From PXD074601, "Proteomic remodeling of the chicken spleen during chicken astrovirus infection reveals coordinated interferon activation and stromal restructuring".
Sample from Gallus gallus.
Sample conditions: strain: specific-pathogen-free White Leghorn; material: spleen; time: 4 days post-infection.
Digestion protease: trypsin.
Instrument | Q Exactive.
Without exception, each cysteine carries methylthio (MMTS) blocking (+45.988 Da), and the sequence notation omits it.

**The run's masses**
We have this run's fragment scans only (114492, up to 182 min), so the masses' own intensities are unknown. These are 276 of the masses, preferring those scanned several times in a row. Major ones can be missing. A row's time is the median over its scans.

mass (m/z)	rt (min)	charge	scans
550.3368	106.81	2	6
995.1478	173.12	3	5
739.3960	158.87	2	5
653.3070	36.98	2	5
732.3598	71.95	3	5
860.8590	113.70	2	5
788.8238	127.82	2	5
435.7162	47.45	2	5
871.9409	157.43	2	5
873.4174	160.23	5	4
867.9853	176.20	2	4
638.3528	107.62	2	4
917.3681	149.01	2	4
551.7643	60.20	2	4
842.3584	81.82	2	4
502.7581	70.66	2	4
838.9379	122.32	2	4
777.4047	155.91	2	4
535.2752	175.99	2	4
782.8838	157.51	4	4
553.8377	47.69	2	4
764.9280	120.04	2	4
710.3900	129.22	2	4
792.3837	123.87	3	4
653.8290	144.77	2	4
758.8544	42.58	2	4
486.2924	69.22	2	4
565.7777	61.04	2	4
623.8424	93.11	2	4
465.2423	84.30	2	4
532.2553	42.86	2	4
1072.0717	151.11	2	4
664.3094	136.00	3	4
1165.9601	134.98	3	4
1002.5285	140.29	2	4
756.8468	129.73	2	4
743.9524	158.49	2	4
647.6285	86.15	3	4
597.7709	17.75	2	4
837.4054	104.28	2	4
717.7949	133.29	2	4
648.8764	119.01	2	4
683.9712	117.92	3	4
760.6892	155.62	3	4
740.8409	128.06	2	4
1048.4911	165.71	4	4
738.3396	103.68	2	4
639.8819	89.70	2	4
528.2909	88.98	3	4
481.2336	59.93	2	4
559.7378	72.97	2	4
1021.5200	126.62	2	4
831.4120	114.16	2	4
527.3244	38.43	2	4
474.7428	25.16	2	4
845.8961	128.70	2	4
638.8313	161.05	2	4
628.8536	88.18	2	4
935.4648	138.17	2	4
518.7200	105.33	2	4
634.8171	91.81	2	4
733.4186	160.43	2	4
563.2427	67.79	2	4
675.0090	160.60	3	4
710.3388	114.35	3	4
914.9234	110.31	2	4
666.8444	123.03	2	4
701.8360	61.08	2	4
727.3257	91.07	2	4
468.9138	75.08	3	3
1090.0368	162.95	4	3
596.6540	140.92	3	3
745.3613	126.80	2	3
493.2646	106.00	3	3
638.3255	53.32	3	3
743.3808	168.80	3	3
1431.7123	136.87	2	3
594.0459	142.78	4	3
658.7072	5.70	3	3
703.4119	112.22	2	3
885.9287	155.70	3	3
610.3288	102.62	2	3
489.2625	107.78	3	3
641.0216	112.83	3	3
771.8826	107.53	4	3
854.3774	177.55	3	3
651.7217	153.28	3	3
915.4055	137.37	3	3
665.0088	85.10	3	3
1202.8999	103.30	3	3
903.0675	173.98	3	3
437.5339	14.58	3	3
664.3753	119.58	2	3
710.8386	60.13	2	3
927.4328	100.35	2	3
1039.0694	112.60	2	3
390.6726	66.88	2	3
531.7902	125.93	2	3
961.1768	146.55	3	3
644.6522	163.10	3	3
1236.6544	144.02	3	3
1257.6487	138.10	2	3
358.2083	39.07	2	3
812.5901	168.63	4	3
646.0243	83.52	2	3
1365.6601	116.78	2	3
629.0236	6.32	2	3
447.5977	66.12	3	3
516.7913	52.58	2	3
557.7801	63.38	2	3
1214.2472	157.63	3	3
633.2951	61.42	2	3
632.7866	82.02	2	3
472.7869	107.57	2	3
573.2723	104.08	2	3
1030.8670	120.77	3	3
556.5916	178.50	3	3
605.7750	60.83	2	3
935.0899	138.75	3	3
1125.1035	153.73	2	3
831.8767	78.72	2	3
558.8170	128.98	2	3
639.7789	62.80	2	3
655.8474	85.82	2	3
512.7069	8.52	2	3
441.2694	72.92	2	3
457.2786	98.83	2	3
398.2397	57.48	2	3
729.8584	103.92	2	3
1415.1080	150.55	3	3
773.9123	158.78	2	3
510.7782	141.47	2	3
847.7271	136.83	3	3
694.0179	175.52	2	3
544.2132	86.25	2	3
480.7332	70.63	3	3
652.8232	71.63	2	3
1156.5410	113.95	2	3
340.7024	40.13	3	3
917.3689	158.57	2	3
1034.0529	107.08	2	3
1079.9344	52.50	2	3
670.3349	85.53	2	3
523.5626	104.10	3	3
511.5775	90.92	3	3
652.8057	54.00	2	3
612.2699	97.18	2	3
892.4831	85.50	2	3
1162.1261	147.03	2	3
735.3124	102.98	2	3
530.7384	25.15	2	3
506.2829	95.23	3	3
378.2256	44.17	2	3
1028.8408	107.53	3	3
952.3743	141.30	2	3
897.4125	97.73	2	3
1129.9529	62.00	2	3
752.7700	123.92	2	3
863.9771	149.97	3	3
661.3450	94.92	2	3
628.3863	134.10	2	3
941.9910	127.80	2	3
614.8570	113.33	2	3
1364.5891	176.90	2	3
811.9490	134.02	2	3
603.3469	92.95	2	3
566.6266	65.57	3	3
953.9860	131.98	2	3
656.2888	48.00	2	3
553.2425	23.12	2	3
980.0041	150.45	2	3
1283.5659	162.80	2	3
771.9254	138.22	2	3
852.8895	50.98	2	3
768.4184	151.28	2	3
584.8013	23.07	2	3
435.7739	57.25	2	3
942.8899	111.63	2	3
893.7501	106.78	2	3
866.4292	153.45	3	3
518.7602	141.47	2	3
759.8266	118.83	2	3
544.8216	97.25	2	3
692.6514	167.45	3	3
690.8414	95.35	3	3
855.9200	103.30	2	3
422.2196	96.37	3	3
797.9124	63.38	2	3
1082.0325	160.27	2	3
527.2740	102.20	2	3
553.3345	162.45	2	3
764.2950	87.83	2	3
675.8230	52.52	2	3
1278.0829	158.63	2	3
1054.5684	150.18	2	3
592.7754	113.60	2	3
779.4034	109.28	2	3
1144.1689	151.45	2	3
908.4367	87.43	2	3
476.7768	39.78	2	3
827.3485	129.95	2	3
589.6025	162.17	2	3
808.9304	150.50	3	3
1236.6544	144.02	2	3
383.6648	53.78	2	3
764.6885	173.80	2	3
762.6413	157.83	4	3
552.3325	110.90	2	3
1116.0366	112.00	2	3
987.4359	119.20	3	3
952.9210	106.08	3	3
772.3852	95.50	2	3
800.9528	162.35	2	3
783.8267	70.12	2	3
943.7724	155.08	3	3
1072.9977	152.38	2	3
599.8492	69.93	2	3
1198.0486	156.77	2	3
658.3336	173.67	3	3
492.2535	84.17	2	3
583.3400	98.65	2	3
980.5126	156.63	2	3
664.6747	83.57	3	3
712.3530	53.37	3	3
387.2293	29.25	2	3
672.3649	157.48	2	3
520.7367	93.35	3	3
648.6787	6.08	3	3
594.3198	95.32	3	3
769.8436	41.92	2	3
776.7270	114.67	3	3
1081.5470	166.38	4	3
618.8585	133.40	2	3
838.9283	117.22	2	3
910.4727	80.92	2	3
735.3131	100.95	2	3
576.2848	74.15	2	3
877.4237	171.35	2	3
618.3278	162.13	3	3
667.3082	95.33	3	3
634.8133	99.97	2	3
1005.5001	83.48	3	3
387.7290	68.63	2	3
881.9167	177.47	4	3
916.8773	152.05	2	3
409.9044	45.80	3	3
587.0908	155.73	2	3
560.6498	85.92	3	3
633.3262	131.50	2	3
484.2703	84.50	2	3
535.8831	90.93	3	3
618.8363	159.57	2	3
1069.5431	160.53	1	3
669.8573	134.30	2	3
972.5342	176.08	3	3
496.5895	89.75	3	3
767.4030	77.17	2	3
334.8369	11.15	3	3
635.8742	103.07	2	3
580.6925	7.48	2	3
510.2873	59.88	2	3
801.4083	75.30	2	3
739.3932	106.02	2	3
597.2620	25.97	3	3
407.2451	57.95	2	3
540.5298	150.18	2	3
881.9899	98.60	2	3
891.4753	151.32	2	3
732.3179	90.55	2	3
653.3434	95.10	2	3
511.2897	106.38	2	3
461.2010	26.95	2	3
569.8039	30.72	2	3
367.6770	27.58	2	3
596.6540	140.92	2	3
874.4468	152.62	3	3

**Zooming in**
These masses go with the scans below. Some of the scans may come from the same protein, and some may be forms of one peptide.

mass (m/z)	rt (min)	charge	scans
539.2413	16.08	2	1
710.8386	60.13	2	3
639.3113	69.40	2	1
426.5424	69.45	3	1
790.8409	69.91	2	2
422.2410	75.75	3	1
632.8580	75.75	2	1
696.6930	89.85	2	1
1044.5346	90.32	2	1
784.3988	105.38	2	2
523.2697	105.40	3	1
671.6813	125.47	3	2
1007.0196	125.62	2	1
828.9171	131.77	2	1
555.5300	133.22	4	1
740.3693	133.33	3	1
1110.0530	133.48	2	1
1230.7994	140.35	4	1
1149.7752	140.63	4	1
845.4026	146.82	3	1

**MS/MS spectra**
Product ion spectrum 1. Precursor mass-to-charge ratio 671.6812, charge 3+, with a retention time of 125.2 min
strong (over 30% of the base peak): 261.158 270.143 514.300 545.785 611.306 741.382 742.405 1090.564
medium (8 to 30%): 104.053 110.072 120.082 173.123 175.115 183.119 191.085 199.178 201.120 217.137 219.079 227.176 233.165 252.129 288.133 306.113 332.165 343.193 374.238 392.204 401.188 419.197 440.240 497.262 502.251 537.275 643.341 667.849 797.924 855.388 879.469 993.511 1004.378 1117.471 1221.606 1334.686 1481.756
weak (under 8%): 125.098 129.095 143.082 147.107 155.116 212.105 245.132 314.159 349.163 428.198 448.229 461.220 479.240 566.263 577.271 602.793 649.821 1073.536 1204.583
Candidates, best first:
#1 LSSMIFIMPNHVEPLER (prob. 99%)
Matched peaks: 1090.564 y9 | 545.785 y9^2 | 611.306 y10^2 | 261.158 int. IF | 270.143 b3-H2O | 742.405 y6 | 741.382 y12^2 | 514.300 y4 | 233.165 int. IF-CO | 1221.606 y10 | 643.341 y5 | 440.240 y7^2 | 537.275 y9-NH3^2 | 219.079 int. SM | 879.469 y7 | 104.053 Imm-M | 120.082 Imm-F | 332.165 int. SMI | 497.262 y8^2 | 797.924 y13^2 | 1334.686 y11 | 667.849 y11^2 | 1481.756 y12 | 110.072 Imm-H | 217.137 int. MI-CO | 419.197 b4 | 191.085 int. SM-CO | 401.188 b4-H2O | 306.113 int. SSM | 993.511 y8 | 1073.536 y9-NH3 | 602.793 y10-NH3^2 | 349.163 int. PNH | 245.132 int. MI | 577.271 int. PNHVE | 448.229 int. PNHV | 1204.583 y10-NH3

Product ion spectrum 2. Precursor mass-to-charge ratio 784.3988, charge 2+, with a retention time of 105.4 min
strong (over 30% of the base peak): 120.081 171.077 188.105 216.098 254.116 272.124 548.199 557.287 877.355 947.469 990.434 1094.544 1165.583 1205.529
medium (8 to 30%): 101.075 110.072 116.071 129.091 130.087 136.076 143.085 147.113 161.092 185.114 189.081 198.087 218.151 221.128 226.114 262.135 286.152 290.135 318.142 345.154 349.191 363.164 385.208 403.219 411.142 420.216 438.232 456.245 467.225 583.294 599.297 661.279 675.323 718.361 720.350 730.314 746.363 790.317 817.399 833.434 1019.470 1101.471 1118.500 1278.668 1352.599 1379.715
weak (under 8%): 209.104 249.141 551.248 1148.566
Candidates, best first:
#1 STTLAFNLYHAMAK (prob. 99%)
Matched peaks: 272.124 b3-H2O | 120.081 Imm-F | 1165.583 y10 | 1094.544 y9 | 171.077 b2-H2O | 947.469 y8 | 557.287 y5 | 110.072 Imm-H | 720.350 y6 | 147.113 y1 | 385.208 b4-H2O | 290.135 b3 | 833.434 y7 | 218.151 y2 | 1278.668 y11 | 161.092 a2 | 130.087 y1-NH3 | 349.191 y3 | 1379.715 y12 | 403.219 b4 | 583.294 y10^2 | 456.245 b5-H2O | 136.076 Imm-Y | 1148.566 b10 | 209.104 int. HA
Likely also present: NTFSQLSELHCDK [z=2] - 216.098 b2 | 363.164 b3 | 548.199 y4 | 661.279 y5 | 877.355 y7 | 990.434 y8 | 1118.500 y9 | 1205.529 y10 | 1352.599 y11

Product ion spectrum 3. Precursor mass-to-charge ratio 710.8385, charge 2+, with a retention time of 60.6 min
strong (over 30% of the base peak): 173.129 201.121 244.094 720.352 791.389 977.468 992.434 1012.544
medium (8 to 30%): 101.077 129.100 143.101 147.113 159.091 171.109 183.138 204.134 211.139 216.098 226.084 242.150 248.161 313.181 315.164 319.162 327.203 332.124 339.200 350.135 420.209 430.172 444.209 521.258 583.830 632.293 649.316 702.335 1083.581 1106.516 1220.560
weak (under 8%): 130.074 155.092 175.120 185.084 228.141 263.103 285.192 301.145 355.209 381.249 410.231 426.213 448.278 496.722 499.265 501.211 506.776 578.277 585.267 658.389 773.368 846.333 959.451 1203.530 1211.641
Candidates, best first:
#1 SINEWAAQTTDGK (prob. 99%)
Matched peaks: 173.129 a2 | 791.389 y8 | 720.352 y7 | 977.468 y9 | 244.094 int. NE | 201.121 b2 | 521.258 y5 | 315.164 b3 | 1220.560 y11 | 159.091 Imm-W | 204.134 y2 | 226.084 int. NE-H2O | 216.098 int. NE-CO | 420.209 y4 | 444.209 b4 | 1106.516 y10 | 649.316 y6 | 430.172 int. NEW | 319.162 y3 | 632.293 y6-NH3 | 147.113 y1 | 501.211 int. NEWA | 1203.530 y11-NH3 | 959.451 y9-H2O

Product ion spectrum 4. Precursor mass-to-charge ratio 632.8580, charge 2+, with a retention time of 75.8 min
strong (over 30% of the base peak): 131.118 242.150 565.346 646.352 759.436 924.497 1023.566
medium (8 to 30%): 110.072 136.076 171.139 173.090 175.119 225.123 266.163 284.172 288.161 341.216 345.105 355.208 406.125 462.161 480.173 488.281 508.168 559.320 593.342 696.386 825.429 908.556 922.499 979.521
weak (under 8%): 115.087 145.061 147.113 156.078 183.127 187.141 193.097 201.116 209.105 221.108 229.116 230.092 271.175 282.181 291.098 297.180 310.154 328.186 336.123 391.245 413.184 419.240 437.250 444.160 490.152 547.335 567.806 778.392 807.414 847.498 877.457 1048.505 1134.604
Candidates, best first:
#1 LQVVEMPLAHK (prob. 99%)
Matched peaks: 242.150 b2 | 565.346 y5 | 1023.566 y9 | 924.497 y8 | 284.172 y2 | 825.429 y7 | 341.216 b3 | 225.123 b2-NH3 | 696.386 y6 | 110.072 Imm-H | 355.208 y3 | 266.163 y2-H2O | 807.414 y7-H2O | 282.181 int. PLA | 419.240 int. PLAH | 567.806 y10-NH3^2 | 328.186 int. VVE | 147.113 y1 | 1134.604 y10-NH3

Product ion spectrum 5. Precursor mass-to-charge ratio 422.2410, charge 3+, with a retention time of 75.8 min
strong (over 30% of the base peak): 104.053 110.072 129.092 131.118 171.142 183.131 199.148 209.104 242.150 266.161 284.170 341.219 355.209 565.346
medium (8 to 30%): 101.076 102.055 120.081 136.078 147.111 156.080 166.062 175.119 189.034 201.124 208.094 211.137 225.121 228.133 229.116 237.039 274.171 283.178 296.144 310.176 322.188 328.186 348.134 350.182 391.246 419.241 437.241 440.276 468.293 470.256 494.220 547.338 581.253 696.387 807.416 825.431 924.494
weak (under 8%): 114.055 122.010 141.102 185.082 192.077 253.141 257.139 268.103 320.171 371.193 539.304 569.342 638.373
Same neutral mass as scan 4, at another charge and at about the same time. The peaks in common include that scan's b3, y1, y2, y3, y5, y6, y7 and y8.
Candidates, best first:
#1 LQVVEMPLAHK (prob. 99%)
Matched peaks: 565.346 y5 | 104.053 Imm-M | 242.150 b2 | 110.072 Imm-H | 284.170 y2 | 355.209 y3 | 341.219 b3 | 209.104 int. AH | 266.161 y2-H2O | 229.116 int. VE | 825.431 y7 | 102.055 Imm-E | 283.178 y5^2 | 419.241 int. PLAH | 468.293 y4 | 225.121 b2-NH3 | 147.111 y1 | 696.387 y6 | 328.186 int. VVE | 228.133 int. QV | 924.494 y8 | 310.176 int. VVE-H2O | 201.124 int. VE-CO | 322.188 int. LAH | 807.416 y7-H2O

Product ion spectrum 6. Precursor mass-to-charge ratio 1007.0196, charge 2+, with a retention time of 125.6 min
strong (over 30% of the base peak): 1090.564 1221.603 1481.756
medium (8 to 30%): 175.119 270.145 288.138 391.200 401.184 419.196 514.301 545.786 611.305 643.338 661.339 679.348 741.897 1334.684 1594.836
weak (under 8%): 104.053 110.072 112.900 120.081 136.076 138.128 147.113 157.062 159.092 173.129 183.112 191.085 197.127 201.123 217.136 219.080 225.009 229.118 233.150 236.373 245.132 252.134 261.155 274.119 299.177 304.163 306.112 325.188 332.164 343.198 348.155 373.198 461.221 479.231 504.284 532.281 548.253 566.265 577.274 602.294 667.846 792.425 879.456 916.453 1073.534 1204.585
The same neutral mass as scan 1, in a different charge state and at about the same time. Recurring here: scan 1's y5, y9, y9^2, y10, y10^2, y11, y11^2 and y12.
Candidates, best first:
#1 LSSMIFIMPNHVEPLER (prob. 99%)
Matched peaks: 1090.564 y9 | 1221.603 y10 | 1481.756 y12 | 1334.684 y11 | 514.301 y4 | 270.145 b3-H2O | 419.196 b4 | 401.184 b4-H2O | 1594.836 y13 | 643.338 y5 | 175.119 y1 | 545.786 y9^2 | 679.348 b6 | 611.305 y10^2 | 391.200 a4 | 661.339 b6-H2O | 504.284 a5 | 1073.534 y9-NH3 | 532.281 b5 | 110.072 Imm-H | 104.053 Imm-M | 120.081 Imm-F | 667.846 y11^2 | 332.164 int. SMI | 1204.585 y10-NH3 | 219.080 int. SM | 577.274 int. PNHVE | 792.425 b7 | 602.294 y10-H2O^2 | 479.231 int. SMIF | 306.112 int. SSM | 201.123 b2 | 183.112 b2-H2O | 304.163 y2 | 191.085 int. SM-CO | 245.132 int. MI | 217.136 int. MI-CO | 173.129 a2 | 229.118 int. VE

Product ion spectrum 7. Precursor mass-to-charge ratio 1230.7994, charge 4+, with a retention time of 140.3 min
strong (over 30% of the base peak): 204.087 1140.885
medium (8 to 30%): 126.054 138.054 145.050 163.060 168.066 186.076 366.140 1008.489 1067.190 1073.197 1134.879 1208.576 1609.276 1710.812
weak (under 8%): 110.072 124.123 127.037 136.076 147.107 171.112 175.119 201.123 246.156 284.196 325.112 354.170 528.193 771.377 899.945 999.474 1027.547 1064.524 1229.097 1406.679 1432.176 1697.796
Candidates, best first:
#1 AVLSADKLNDDYVHSGLSELLNEVSN[Glycan:HexNAc2Hex8]STAR (prob. 90%)
Matched peaks: 1140.885 Y1^3 | 204.087 HexNAc oxonium | 138.054 HexNAc fragment oxonium | 1710.812 Y1^2 | 1073.197 Y0^3 | 168.066 HexNAc-2H2O oxonium | 1609.276 Y0^2 | 1208.576 Y2^3 | 366.140 HexHexNAc oxonium | 186.076 HexNAc-H2O oxonium | 1064.524 b20^2 | 110.072 Imm-H | 175.119 y1 | 171.112 b2 | 899.945 b17^2 | 771.377 b14^2 | 999.474 b19-NH3^2 | 1027.547 b10 | 528.193 Hex2HexNAc oxonium | 136.076 Imm-Y | 246.156 y2 | 201.123 int. LS | 284.196 b3

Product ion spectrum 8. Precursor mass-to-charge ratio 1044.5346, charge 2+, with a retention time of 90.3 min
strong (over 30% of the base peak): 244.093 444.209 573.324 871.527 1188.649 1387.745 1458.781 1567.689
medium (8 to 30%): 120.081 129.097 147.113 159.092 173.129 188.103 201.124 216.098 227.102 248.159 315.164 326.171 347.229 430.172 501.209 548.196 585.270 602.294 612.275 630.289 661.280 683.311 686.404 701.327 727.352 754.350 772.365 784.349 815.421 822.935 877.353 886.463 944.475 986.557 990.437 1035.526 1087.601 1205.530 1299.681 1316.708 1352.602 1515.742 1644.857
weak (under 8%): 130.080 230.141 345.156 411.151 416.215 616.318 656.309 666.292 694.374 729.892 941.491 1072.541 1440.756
Against scan 3, the neutral mass is about 667.39 Da heavier. The peaks in common include scan 3's b2, b3, b4 and y1. Moved by the same mass: scan 3's y2 to 871.527 (y8 here), y3 to 986.557 (y9 here), y4 to 1087.601 (y10 here), y5 to 1188.649 (y11 here), y6 to 1316.708 (y12 here).
Candidates, best first:
#1 SINEWAAQTTDGKLPEVTK (prob. 99%)
Matched peaks: 573.324 y5 | 1387.745 y13 | 1458.781 y14 | 244.093 int. NE | 444.209 b4 | 1188.649 y11 | 871.527 y8 | 248.159 y2 | 315.164 b3 | 686.404 y6 | 1316.708 y12 | 173.129 a2 | 701.327 b6 | 1087.601 y10 | 216.098 int. NE-CO | 430.172 int. NEW | 1299.681 y12-NH3 | 1515.742 b14 | 822.935 y15^2 | 201.124 b2 | 1644.857 y15 | 630.289 b5 | 347.229 y3 | 602.294 a5 | 159.092 Imm-W | 944.475 y17^2 | 227.102 int. PE | 501.209 int. NEWA | 772.365 b7 | 683.311 b6-H2O | 986.557 y9 | 326.171 int. PEV | 1035.526 precursor-H2O^2 | 147.113 y1 | 612.275 b5-H2O | 754.350 b7-H2O | 416.215 a4 | 729.892 y14^2 | 694.374 y13^2

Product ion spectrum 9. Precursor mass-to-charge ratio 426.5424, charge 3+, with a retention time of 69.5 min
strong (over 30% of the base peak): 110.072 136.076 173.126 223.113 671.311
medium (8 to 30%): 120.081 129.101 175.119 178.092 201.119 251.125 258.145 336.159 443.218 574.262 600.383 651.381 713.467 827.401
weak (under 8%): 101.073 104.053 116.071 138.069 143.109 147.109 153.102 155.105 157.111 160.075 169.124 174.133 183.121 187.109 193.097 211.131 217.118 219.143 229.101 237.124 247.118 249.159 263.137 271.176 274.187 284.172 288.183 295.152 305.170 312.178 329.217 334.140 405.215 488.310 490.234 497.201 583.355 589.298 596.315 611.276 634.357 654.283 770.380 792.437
Candidates, best first:
#1 SYTVGVPMMHR (prob. 99%)
Matched peaks: 671.311 y5 | 136.076 Imm-Y | 110.072 Imm-H | 175.119 y1 | 336.159 y5^2 | 258.145 int. TVG | 827.401 y7 | 443.218 y3 | 574.262 y4 | 312.178 y2 | 654.283 y5-NH3 | 295.152 y2-NH3 | 490.234 b5-H2O | 334.140 b3-H2O | 104.053 Imm-M | 589.298 b6-H2O | 497.201 int. PMMH | 770.380 y6

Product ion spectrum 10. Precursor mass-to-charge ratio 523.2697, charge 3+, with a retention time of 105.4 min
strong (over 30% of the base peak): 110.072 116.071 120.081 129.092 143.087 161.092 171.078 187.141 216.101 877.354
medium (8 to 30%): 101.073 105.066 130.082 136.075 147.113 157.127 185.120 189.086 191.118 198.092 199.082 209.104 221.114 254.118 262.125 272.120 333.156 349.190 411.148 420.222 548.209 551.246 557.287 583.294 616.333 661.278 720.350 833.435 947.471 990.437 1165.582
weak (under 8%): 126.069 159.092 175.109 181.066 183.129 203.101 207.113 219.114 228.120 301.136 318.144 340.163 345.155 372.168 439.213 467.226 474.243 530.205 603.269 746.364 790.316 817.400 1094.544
Same neutral mass as scan 2, in a different charge state and at about the same time. The peaks in common include scan 2's y3, y5, y6, y7, y8, y9, y10 and y10^2.
Candidates, best first:
#1 STTLAFNLYHAMAK (prob. 99%)
Matched peaks: 120.081 Imm-F | 171.078 b2-H2O | 110.072 Imm-H | 161.092 a2 | 147.113 y1 | 189.086 b2 | 557.287 y5 | 720.350 y6 | 272.120 b3-H2O | 947.471 y8 | 136.075 Imm-Y | 420.222 y4 | 583.294 y10^2 | 833.435 y7 | 333.156 int. AFN | 349.190 y3 | 1165.582 y10 | 1094.544 y9 | 372.168 int. YHA | 474.243 y8^2
Likely also present: NTFSQLSELHCDK [z=3] - 661.278 y5 | 790.316 y6 | 877.354 y7 | 990.437 y8

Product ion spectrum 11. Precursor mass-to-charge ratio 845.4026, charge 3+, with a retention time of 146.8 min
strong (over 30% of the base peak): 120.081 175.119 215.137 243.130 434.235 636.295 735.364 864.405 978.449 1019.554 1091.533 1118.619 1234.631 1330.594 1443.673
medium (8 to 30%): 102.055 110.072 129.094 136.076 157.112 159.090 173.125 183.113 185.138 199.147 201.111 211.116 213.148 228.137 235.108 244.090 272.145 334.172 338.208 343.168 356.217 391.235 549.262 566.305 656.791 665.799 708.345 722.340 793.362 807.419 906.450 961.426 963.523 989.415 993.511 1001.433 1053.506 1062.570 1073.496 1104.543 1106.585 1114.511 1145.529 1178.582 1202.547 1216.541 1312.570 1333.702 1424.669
Candidates, best first:
#1 LNDDYVHSGLSELLNEVSN[Deamidated]STAR (prob. 99%)
Matched peaks: 636.295 y6 | 978.449 y9 | 735.364 y7 | 864.405 y8 | 1330.594 b12 | 1091.533 y10 | 434.235 y4 | 1443.673 b13 | 175.119 y1 | 356.217 int. ELL | 110.072 Imm-H | 228.137 b2 | 665.799 b12^2 | 136.076 Imm-Y | 549.262 y5 | 656.791 b12-H2O^2 | 1114.511 b10 | 961.426 y9-NH3 | 102.055 Imm-E | 1312.570 b12-H2O | 1001.433 b9 | 338.208 int. ELL-H2O | 1145.529 y21-NH3^2 | 1202.547 y22-NH3^2 | 722.340 b13^2

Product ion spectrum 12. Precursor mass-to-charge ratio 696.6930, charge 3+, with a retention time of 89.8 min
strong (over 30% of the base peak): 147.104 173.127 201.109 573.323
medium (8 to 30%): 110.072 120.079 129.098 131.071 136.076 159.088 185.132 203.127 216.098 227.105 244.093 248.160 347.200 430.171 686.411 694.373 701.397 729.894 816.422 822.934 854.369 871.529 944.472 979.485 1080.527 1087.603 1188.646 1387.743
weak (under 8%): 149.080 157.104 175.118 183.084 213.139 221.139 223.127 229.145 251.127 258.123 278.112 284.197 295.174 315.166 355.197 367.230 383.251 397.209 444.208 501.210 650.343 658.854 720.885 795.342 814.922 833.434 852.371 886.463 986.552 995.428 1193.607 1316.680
Same neutral mass as scan 8, at another charge and at about the same time. Shared peaks include scan 8's y9, y10, y11, y13, y13^2, y14^2, y15^2 and y17^2.
Candidates, best first:
#1 SINEWAAQTTDGKLPEVTK (prob. 99%)
Matched peaks: 173.127 a2 | 573.323 y5 | 729.894 y14^2 | 694.373 y13^2 | 822.934 y15^2 | 1188.646 y11 | 248.160 y2 | 871.529 y8 | 1087.603 y10 | 944.472 y17^2 | 430.171 int. NEW | 1387.743 y13 | 686.411 y6 | 986.552 y9 | 315.166 b3 | 501.210 int. NEWA | 720.885 y14-H2O^2 | 658.854 y12^2 | 650.343 y12-NH3^2 | 444.208 b4

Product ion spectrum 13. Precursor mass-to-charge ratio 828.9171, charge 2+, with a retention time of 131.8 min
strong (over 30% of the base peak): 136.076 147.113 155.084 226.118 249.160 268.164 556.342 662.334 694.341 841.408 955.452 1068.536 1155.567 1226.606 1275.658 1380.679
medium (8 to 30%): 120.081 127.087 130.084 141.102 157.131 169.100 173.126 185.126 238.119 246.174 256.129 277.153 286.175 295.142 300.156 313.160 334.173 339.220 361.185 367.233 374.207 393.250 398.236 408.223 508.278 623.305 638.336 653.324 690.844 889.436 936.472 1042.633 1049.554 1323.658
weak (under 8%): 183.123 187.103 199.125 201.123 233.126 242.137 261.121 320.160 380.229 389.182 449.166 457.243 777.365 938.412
Candidates, best first:
#1 LYGPASINFADDFVK (prob. 99%)
Matched peaks: 955.452 y8 | 136.076 Imm-Y | 1155.567 y10 | 249.160 a2 | 1380.679 y13 | 1068.536 y9 | 841.408 y7 | 662.334 y12^2 | 1226.606 y11 | 694.341 y6 | 226.118 int. GPA | 147.113 y1 | 1323.658 y12 | 277.153 b2 | 120.081 Imm-F | 508.278 y4 | 623.305 y5 | 393.250 y3 | 690.844 y13^2 | 130.084 y1-NH3 | 256.129 int. PAS | 334.173 b3 | 238.119 int. PAS-H2O | 653.324 y12-H2O^2 | 389.182 int. YGPA | 449.166 int. FADD | 201.123 int. SI

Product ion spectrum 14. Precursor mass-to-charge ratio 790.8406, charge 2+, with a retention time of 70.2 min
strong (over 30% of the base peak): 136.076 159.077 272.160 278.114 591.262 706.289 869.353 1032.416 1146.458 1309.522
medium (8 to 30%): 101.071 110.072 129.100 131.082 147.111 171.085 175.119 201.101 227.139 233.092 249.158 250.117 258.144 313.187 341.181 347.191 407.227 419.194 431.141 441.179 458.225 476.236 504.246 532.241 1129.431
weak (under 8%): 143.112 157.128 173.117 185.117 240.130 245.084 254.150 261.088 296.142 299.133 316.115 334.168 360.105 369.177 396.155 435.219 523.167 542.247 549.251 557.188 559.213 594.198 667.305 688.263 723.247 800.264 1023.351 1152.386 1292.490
Candidates, best first:
#1 TGLYNYYDDEAEK (prob. 99%)
Matched peaks: 136.076 Imm-Y | 869.353 y7 | 1146.458 y9 | 272.160 b3 | 1032.416 y8 | 1309.522 y10 | 706.289 y6 | 159.077 b2 | 278.114 int. YN | 591.262 y5 | 347.191 y3 | 476.236 y4 | 147.111 y1 | 532.241 b5-NH3 | 1129.431 y9-NH3 | 258.144 y2-H2O | 441.179 int. YNY | 458.225 y4-H2O | 131.082 a2 | 250.117 int. YN-CO | 431.141 int. DDEA | 523.167 int. YDDE | 1292.490 y10-NH3 | 360.105 int. DDE | 316.115 int. DEA | 254.150 b3-H2O | 557.188 int. YYDD

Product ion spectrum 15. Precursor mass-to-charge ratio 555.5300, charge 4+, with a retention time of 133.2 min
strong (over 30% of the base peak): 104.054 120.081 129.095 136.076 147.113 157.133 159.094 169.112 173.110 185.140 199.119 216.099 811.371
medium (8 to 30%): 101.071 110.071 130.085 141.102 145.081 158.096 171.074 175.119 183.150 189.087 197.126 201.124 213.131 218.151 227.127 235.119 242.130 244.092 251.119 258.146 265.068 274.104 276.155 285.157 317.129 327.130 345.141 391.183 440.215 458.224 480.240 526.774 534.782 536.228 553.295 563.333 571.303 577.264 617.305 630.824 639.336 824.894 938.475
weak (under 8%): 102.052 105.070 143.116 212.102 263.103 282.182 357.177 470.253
Candidates, best first:
#1 TDGALIVNAMFFKPHWDEK (prob. 99%)
Matched peaks: 120.081 Imm-F | 811.371 y6 | 159.094 Imm-W | 104.054 Imm-M | 147.113 y1 | 258.146 y2-H2O | 458.224 b5 | 130.085 y1-NH3 | 110.071 Imm-H | 440.215 b5-H2O | 577.264 y4 | 244.092 int. DGA | 571.303 b6 | 276.155 y2 | 824.894 y13^2 | 617.305 y9^2 | 274.104 b3 | 189.087 a2 | 345.141 b4 | 536.228 int. PHWD | 391.183 y3 | 553.295 b6-H2O | 327.130 b4-H2O | 317.129 int. NAM | 285.157 int. VNA | 357.177 int. DGAL

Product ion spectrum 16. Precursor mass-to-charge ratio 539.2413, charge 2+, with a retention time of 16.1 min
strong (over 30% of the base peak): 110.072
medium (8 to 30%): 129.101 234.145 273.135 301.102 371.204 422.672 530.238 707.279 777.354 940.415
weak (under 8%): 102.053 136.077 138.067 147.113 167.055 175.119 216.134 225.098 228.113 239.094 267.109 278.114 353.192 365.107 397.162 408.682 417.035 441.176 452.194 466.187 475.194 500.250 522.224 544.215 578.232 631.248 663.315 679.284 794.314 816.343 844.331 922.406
Candidates, best first:
#1 HYNYEHSK (prob. 99%)
Matched peaks: 110.072 Imm-H | 273.135 a2 | 707.279 b5 | 940.415 y7 | 234.145 y2 | 777.354 y6 | 129.101 y1-H2O | 422.672 b6^2 | 371.204 y3 | 530.238 precursor-H2O^2 | 147.113 y1 | 136.077 Imm-Y | 353.192 y3-H2O | 466.187 b7^2 | 679.284 a5 | 397.162 b3-H2O | 922.406 y7-H2O | 225.098 int. HS | 216.134 y2-H2O | 278.114 int. YN | 578.232 b4 | 544.215 int. NYEH | 500.250 y4 | 844.331 b6 | 816.343 a6 | 663.315 y5 | 267.109 int. EH | 441.176 int. YNY

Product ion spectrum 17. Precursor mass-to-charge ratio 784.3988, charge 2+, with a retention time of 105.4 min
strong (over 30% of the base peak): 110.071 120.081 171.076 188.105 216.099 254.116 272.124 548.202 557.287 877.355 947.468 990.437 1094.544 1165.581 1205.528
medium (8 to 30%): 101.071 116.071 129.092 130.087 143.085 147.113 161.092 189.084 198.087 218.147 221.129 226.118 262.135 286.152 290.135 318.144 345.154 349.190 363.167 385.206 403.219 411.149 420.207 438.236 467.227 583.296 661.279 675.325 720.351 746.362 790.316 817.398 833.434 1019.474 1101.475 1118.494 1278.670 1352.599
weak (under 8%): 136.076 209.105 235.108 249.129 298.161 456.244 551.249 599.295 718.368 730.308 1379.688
Same precursor as scan 2 and at about the same time. Shared peaks include scan 2's y5, y6, y7, y8, y9, y10, y10^2 and y11.
Candidates, best first:
#1 STTLAFNLYHAMAK (prob. 99%)
Matched peaks: 120.081 Imm-F | 272.124 b3-H2O | 1165.581 y10 | 1094.544 y9 | 171.076 b2-H2O | 557.287 y5 | 947.468 y8 | 110.071 Imm-H | 147.113 y1 | 720.351 y6 | 385.206 b4-H2O | 290.135 b3 | 218.147 y2 | 130.087 y1-NH3 | 833.434 y7 | 1278.670 y11 | 349.190 y3 | 161.092 a2 | 403.219 b4 | 583.296 y10^2 | 456.244 b5-H2O | 209.105 int. HA | 136.076 Imm-Y
Likely also present: NTFSQLSELHCDK [z=2] - 216.099 b2 | 363.167 b3 | 661.279 y5 | 790.316 y6 | 877.355 y7 | 990.437 y8 | 1118.494 y9 | 1205.528 y10 | 1352.599 y11

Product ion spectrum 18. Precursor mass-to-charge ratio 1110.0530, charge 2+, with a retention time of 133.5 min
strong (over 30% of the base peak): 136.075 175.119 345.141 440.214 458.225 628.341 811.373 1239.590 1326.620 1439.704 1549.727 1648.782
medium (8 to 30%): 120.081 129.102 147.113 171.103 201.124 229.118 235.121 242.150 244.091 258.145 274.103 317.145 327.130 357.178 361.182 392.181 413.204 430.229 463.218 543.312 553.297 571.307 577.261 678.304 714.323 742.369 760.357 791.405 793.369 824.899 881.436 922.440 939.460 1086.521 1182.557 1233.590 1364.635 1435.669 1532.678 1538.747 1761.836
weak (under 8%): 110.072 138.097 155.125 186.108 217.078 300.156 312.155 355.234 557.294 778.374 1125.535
The same neutral mass as scan 15, at another charge and at about the same time. The peaks in common include scan 15's b3, b4, b5, b6, y1, y4, y6 and y13^2.
Candidates, best first:
#1 TDGALIVNAMFFKPHWDEK (prob. 99%)
Matched peaks: 811.373 y6 | 458.225 b5 | 1648.782 y13 | 345.141 b4 | 1549.727 y12 | 440.214 b5-H2O | 430.229 a5 | 274.103 b3 | 577.261 y4 | 1364.635 y10 | 571.307 b6 | 1435.669 y11 | 1233.590 y9 | 242.150 int. GAL | 357.178 int. DGAL | 1086.521 y8 | 939.460 y7 | 244.091 int. DGA | 129.102 y1-H2O | 553.297 b6-H2O | 327.130 b4-H2O | 881.436 y14^2 | 922.440 y7-NH3 | 543.312 a6 | 793.369 y6-H2O | 258.145 y2-H2O | 317.145 a4 | 120.081 Imm-F | 1532.678 y12-NH3 | 824.899 y13^2 | 147.113 y1 | 714.323 y5 | 217.078 b2 | 110.072 Imm-H | 355.234 int. GALI

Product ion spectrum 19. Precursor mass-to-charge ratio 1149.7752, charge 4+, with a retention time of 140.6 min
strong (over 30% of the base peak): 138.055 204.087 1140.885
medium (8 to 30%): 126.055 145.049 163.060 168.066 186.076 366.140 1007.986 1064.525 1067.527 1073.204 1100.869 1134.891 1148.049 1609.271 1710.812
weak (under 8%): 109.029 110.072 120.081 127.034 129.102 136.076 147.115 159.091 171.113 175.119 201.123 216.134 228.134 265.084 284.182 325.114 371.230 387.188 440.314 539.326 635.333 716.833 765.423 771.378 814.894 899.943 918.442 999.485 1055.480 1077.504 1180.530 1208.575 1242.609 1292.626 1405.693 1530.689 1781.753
Candidates, best first:
#1 AVLSADKLNDDYVHSGLSELLNEVSN[Glycan:HexNAc2Hex6]STAR (prob. 90%)
Matched peaks: 1140.885 Y1^3 | 204.087 HexNAc oxonium | 138.055 HexNAc fragment oxonium | 1073.204 Y0^3 | 1710.812 Y1^2 | 168.066 HexNAc-2H2O oxonium | 186.076 HexNAc-H2O oxonium | 366.140 HexHexNAc oxonium | 1007.986 b19^2 | 1064.525 b20^2 | 1208.575 Y2^3 | 771.378 b14^2 | 899.943 b17^2 | 110.072 Imm-H | 1242.609 b23^2 | 814.894 b15^2 | 171.113 b2 | 175.119 y1 | 201.123 int. LS | 136.076 Imm-Y | 387.188 int. LSAD | 371.230 b4 | 228.134 int. LN

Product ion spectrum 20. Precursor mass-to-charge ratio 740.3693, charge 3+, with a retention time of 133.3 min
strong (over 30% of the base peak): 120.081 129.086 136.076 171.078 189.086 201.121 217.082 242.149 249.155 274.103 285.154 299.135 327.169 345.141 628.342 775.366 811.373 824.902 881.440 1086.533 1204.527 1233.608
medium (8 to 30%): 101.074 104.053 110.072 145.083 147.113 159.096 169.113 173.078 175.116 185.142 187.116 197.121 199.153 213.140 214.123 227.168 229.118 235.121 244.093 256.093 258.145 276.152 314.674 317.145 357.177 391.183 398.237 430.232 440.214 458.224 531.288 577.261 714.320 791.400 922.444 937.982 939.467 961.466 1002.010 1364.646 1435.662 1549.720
The same neutral mass as scan 15, at another charge and at about the same time. Shared peaks include scan 15's b4, b5, y1, y2, y3, y4, y6 and y13^2.
Candidates, best first:
#1 TDGALIVNAMFFKPHWDEK (prob. 99%)
Matched peaks: 811.373 y6 | 274.103 b3 | 217.082 b2 | 189.086 a2 | 824.902 y13^2 | 1233.608 y9 | 345.141 b4 | 120.081 Imm-F | 242.149 int. GAL | 775.366 y12^2 | 1086.533 y8 | 285.154 int. VNA | 881.440 y14^2 | 1364.646 y10 | 244.093 int. DGA | 1549.720 y12 | 276.152 y2 | 939.467 y7 | 104.053 Imm-M | 577.261 y4 | 317.145 a4 | 937.982 y15^2 | 391.183 y3 | 258.145 y2-H2O | 458.224 b5 | 440.214 b5-H2O | 1002.010 y17^2 | 110.072 Imm-H | 147.113 y1 | 235.121 int. PH | 922.444 y7-NH3 | 357.177 int. DGAL | 256.093 b3-H2O | 430.232 a5 | 714.320 y5 | 398.237 int. IVNA

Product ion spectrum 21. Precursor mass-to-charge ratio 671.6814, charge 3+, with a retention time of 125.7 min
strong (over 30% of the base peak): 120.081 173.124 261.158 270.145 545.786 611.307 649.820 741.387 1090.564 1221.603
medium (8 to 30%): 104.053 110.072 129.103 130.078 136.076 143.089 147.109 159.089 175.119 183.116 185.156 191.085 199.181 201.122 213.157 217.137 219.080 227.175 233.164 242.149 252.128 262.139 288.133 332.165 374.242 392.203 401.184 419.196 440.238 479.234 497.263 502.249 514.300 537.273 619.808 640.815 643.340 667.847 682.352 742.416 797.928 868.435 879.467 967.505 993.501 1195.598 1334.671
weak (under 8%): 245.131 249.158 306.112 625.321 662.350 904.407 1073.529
The same precursor as scan 1. Shared peaks include scan 1's y9, y9^2, y10, y10^2, y11, y11^2, y12^2 and y13^2.
Candidates, best first:
#1 LSSMIFIMPNHVEPLER (prob. 99%)
Matched peaks: 1090.564 y9 | 545.786 y9^2 | 611.307 y10^2 | 741.387 y12^2 | 261.158 int. IF | 270.145 b3-H2O | 1221.603 y10 | 120.081 Imm-F | 233.164 int. IF-CO | 514.300 y4 | 643.340 y5 | 175.119 y1 | 104.053 Imm-M | 742.416 y6 | 201.122 b2 | 537.273 y9-NH3^2 | 183.116 b2-H2O | 440.238 y7^2 | 879.467 y7 | 110.072 Imm-H | 219.080 int. SM | 797.928 y13^2 | 332.165 int. SMI | 217.137 int. MI-CO | 374.242 int. IFI | 667.847 y11^2 | 1334.671 y11 | 993.501 y8 | 392.203 int. MIF | 479.234 int. SMIF | 497.263 y8^2 | 191.085 int. SM-CO | 419.196 b4 | 401.184 b4-H2O | 306.112 int. SSM | 1073.529 y9-NH3 | 625.321 y5-H2O | 245.131 int. MI

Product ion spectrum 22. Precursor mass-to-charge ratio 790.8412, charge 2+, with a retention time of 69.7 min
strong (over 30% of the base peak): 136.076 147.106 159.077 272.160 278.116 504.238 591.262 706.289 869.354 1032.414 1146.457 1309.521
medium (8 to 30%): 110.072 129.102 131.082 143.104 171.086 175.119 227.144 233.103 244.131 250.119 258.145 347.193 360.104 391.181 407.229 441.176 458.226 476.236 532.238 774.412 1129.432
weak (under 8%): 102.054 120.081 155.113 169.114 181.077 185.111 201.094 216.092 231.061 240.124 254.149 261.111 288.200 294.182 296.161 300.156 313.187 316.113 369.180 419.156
Same precursor as scan 14. Shared peaks include scan 14's y3, y4, y5, y6, y7, y8, y9 and y10.
Candidates, best first:
#1 TGLYNYYDDEAEK (prob. 99%)
Matched peaks: 136.076 Imm-Y | 869.354 y7 | 1146.457 y9 | 1032.414 y8 | 272.160 b3 | 1309.521 y10 | 159.077 b2 | 706.289 y6 | 591.262 y5 | 476.236 y4 | 347.193 y3 | 532.238 b5-NH3 | 129.102 y1-H2O | 1129.432 y9-NH3 | 258.145 y2-H2O | 458.226 y4-H2O | 360.104 int. DDE | 441.176 int. YNY | 131.082 a2 | 254.149 b3-H2O | 316.113 int. DEA | 102.054 Imm-E | 231.061 int. DD

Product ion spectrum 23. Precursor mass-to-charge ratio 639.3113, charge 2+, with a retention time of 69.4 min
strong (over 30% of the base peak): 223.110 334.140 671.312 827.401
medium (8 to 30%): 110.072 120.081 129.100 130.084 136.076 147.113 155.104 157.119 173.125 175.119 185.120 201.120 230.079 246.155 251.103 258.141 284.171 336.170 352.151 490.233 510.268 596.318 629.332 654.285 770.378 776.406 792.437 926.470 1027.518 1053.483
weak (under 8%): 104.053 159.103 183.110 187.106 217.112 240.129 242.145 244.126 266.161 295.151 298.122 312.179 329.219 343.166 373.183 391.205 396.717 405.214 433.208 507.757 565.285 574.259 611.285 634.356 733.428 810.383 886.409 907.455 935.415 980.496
Same neutral mass as scan 9, in a different charge state and at about the same time. The peaks in common include scan 9's y1, y2, y4, y5, y6 and y7.
Candidates, best first:
#1 SYTVGVPMMHR (prob. 99%)
Matched peaks: 671.312 y5 | 827.401 y7 | 223.110 a2 | 334.140 b3-H2O | 251.103 b2 | 175.119 y1 | 926.470 y8 | 1027.518 y9 | 136.076 Imm-Y | 352.151 b3 | 110.072 Imm-H | 654.285 y5-NH3 | 770.378 y6 | 490.233 b5-H2O | 295.151 y2-NH3 | 810.383 y7-NH3 | 104.053 Imm-M | 433.208 b4-H2O | 312.179 y2 | 574.259 y4

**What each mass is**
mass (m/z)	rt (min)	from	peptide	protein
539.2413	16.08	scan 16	HYNYEHSK	SERPINH1
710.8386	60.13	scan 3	SINEWAAQTTDGK	SERPINH1
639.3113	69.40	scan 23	SYTVGVPMMHR	SERPINH1
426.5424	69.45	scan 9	SYTVGVPMMHR	SERPINH1
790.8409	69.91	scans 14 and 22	TGLYNYYDDEAEK	SERPINH1
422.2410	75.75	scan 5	LQVVEMPLAHK	SERPINH1
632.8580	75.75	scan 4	LQVVEMPLAHK	SERPINH1
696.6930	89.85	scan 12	SINEWAAQTTDGKLPEVTK	SERPINH1
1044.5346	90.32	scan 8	SINEWAAQTTDGKLPEVTK	SERPINH1
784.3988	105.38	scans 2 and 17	STTLAFNLYHAMAK	SERPINH1
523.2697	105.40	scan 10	STTLAFNLYHAMAK	SERPINH1
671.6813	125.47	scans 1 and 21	LSSMIFIMPNHVEPLER	SERPINH1
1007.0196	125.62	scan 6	LSSMIFIMPNHVEPLER	SERPINH1
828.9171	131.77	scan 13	LYGPASINFADDFVK	SERPINH1
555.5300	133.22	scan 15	TDGALIVNAMFFKPHWDEK	SERPINH1
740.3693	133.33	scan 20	TDGALIVNAMFFKPHWDEK	SERPINH1
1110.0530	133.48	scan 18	TDGALIVNAMFFKPHWDEK	SERPINH1
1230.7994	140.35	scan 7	AVLSADKLNDDYVHSGLSELLNEVSN[Glycan:HexNAc2Hex8]STAR	SERPINH1
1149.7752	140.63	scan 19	AVLSADKLNDDYVHSGLSELLNEVSN[Glycan:HexNAc2Hex6]STAR	SERPINH1
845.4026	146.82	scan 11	LNDDYVHSGLSELLNEVSN[Deamidated]STAR	SERPINH1

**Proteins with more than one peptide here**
- Scans 1, 2, 3, 4, 5, 6, 7, 8, 9, 10, 11, 12, 13, 14, 15, 16, 17, 18, 19, 20, 21, 22 and 23: 12 peptides of Serpin H1 (SERPINH1, P13731). These scans cover residues 34-47, 82-111, 121-135, 140-147, 159-177, 182-200 and 216-267 of its 405 residues.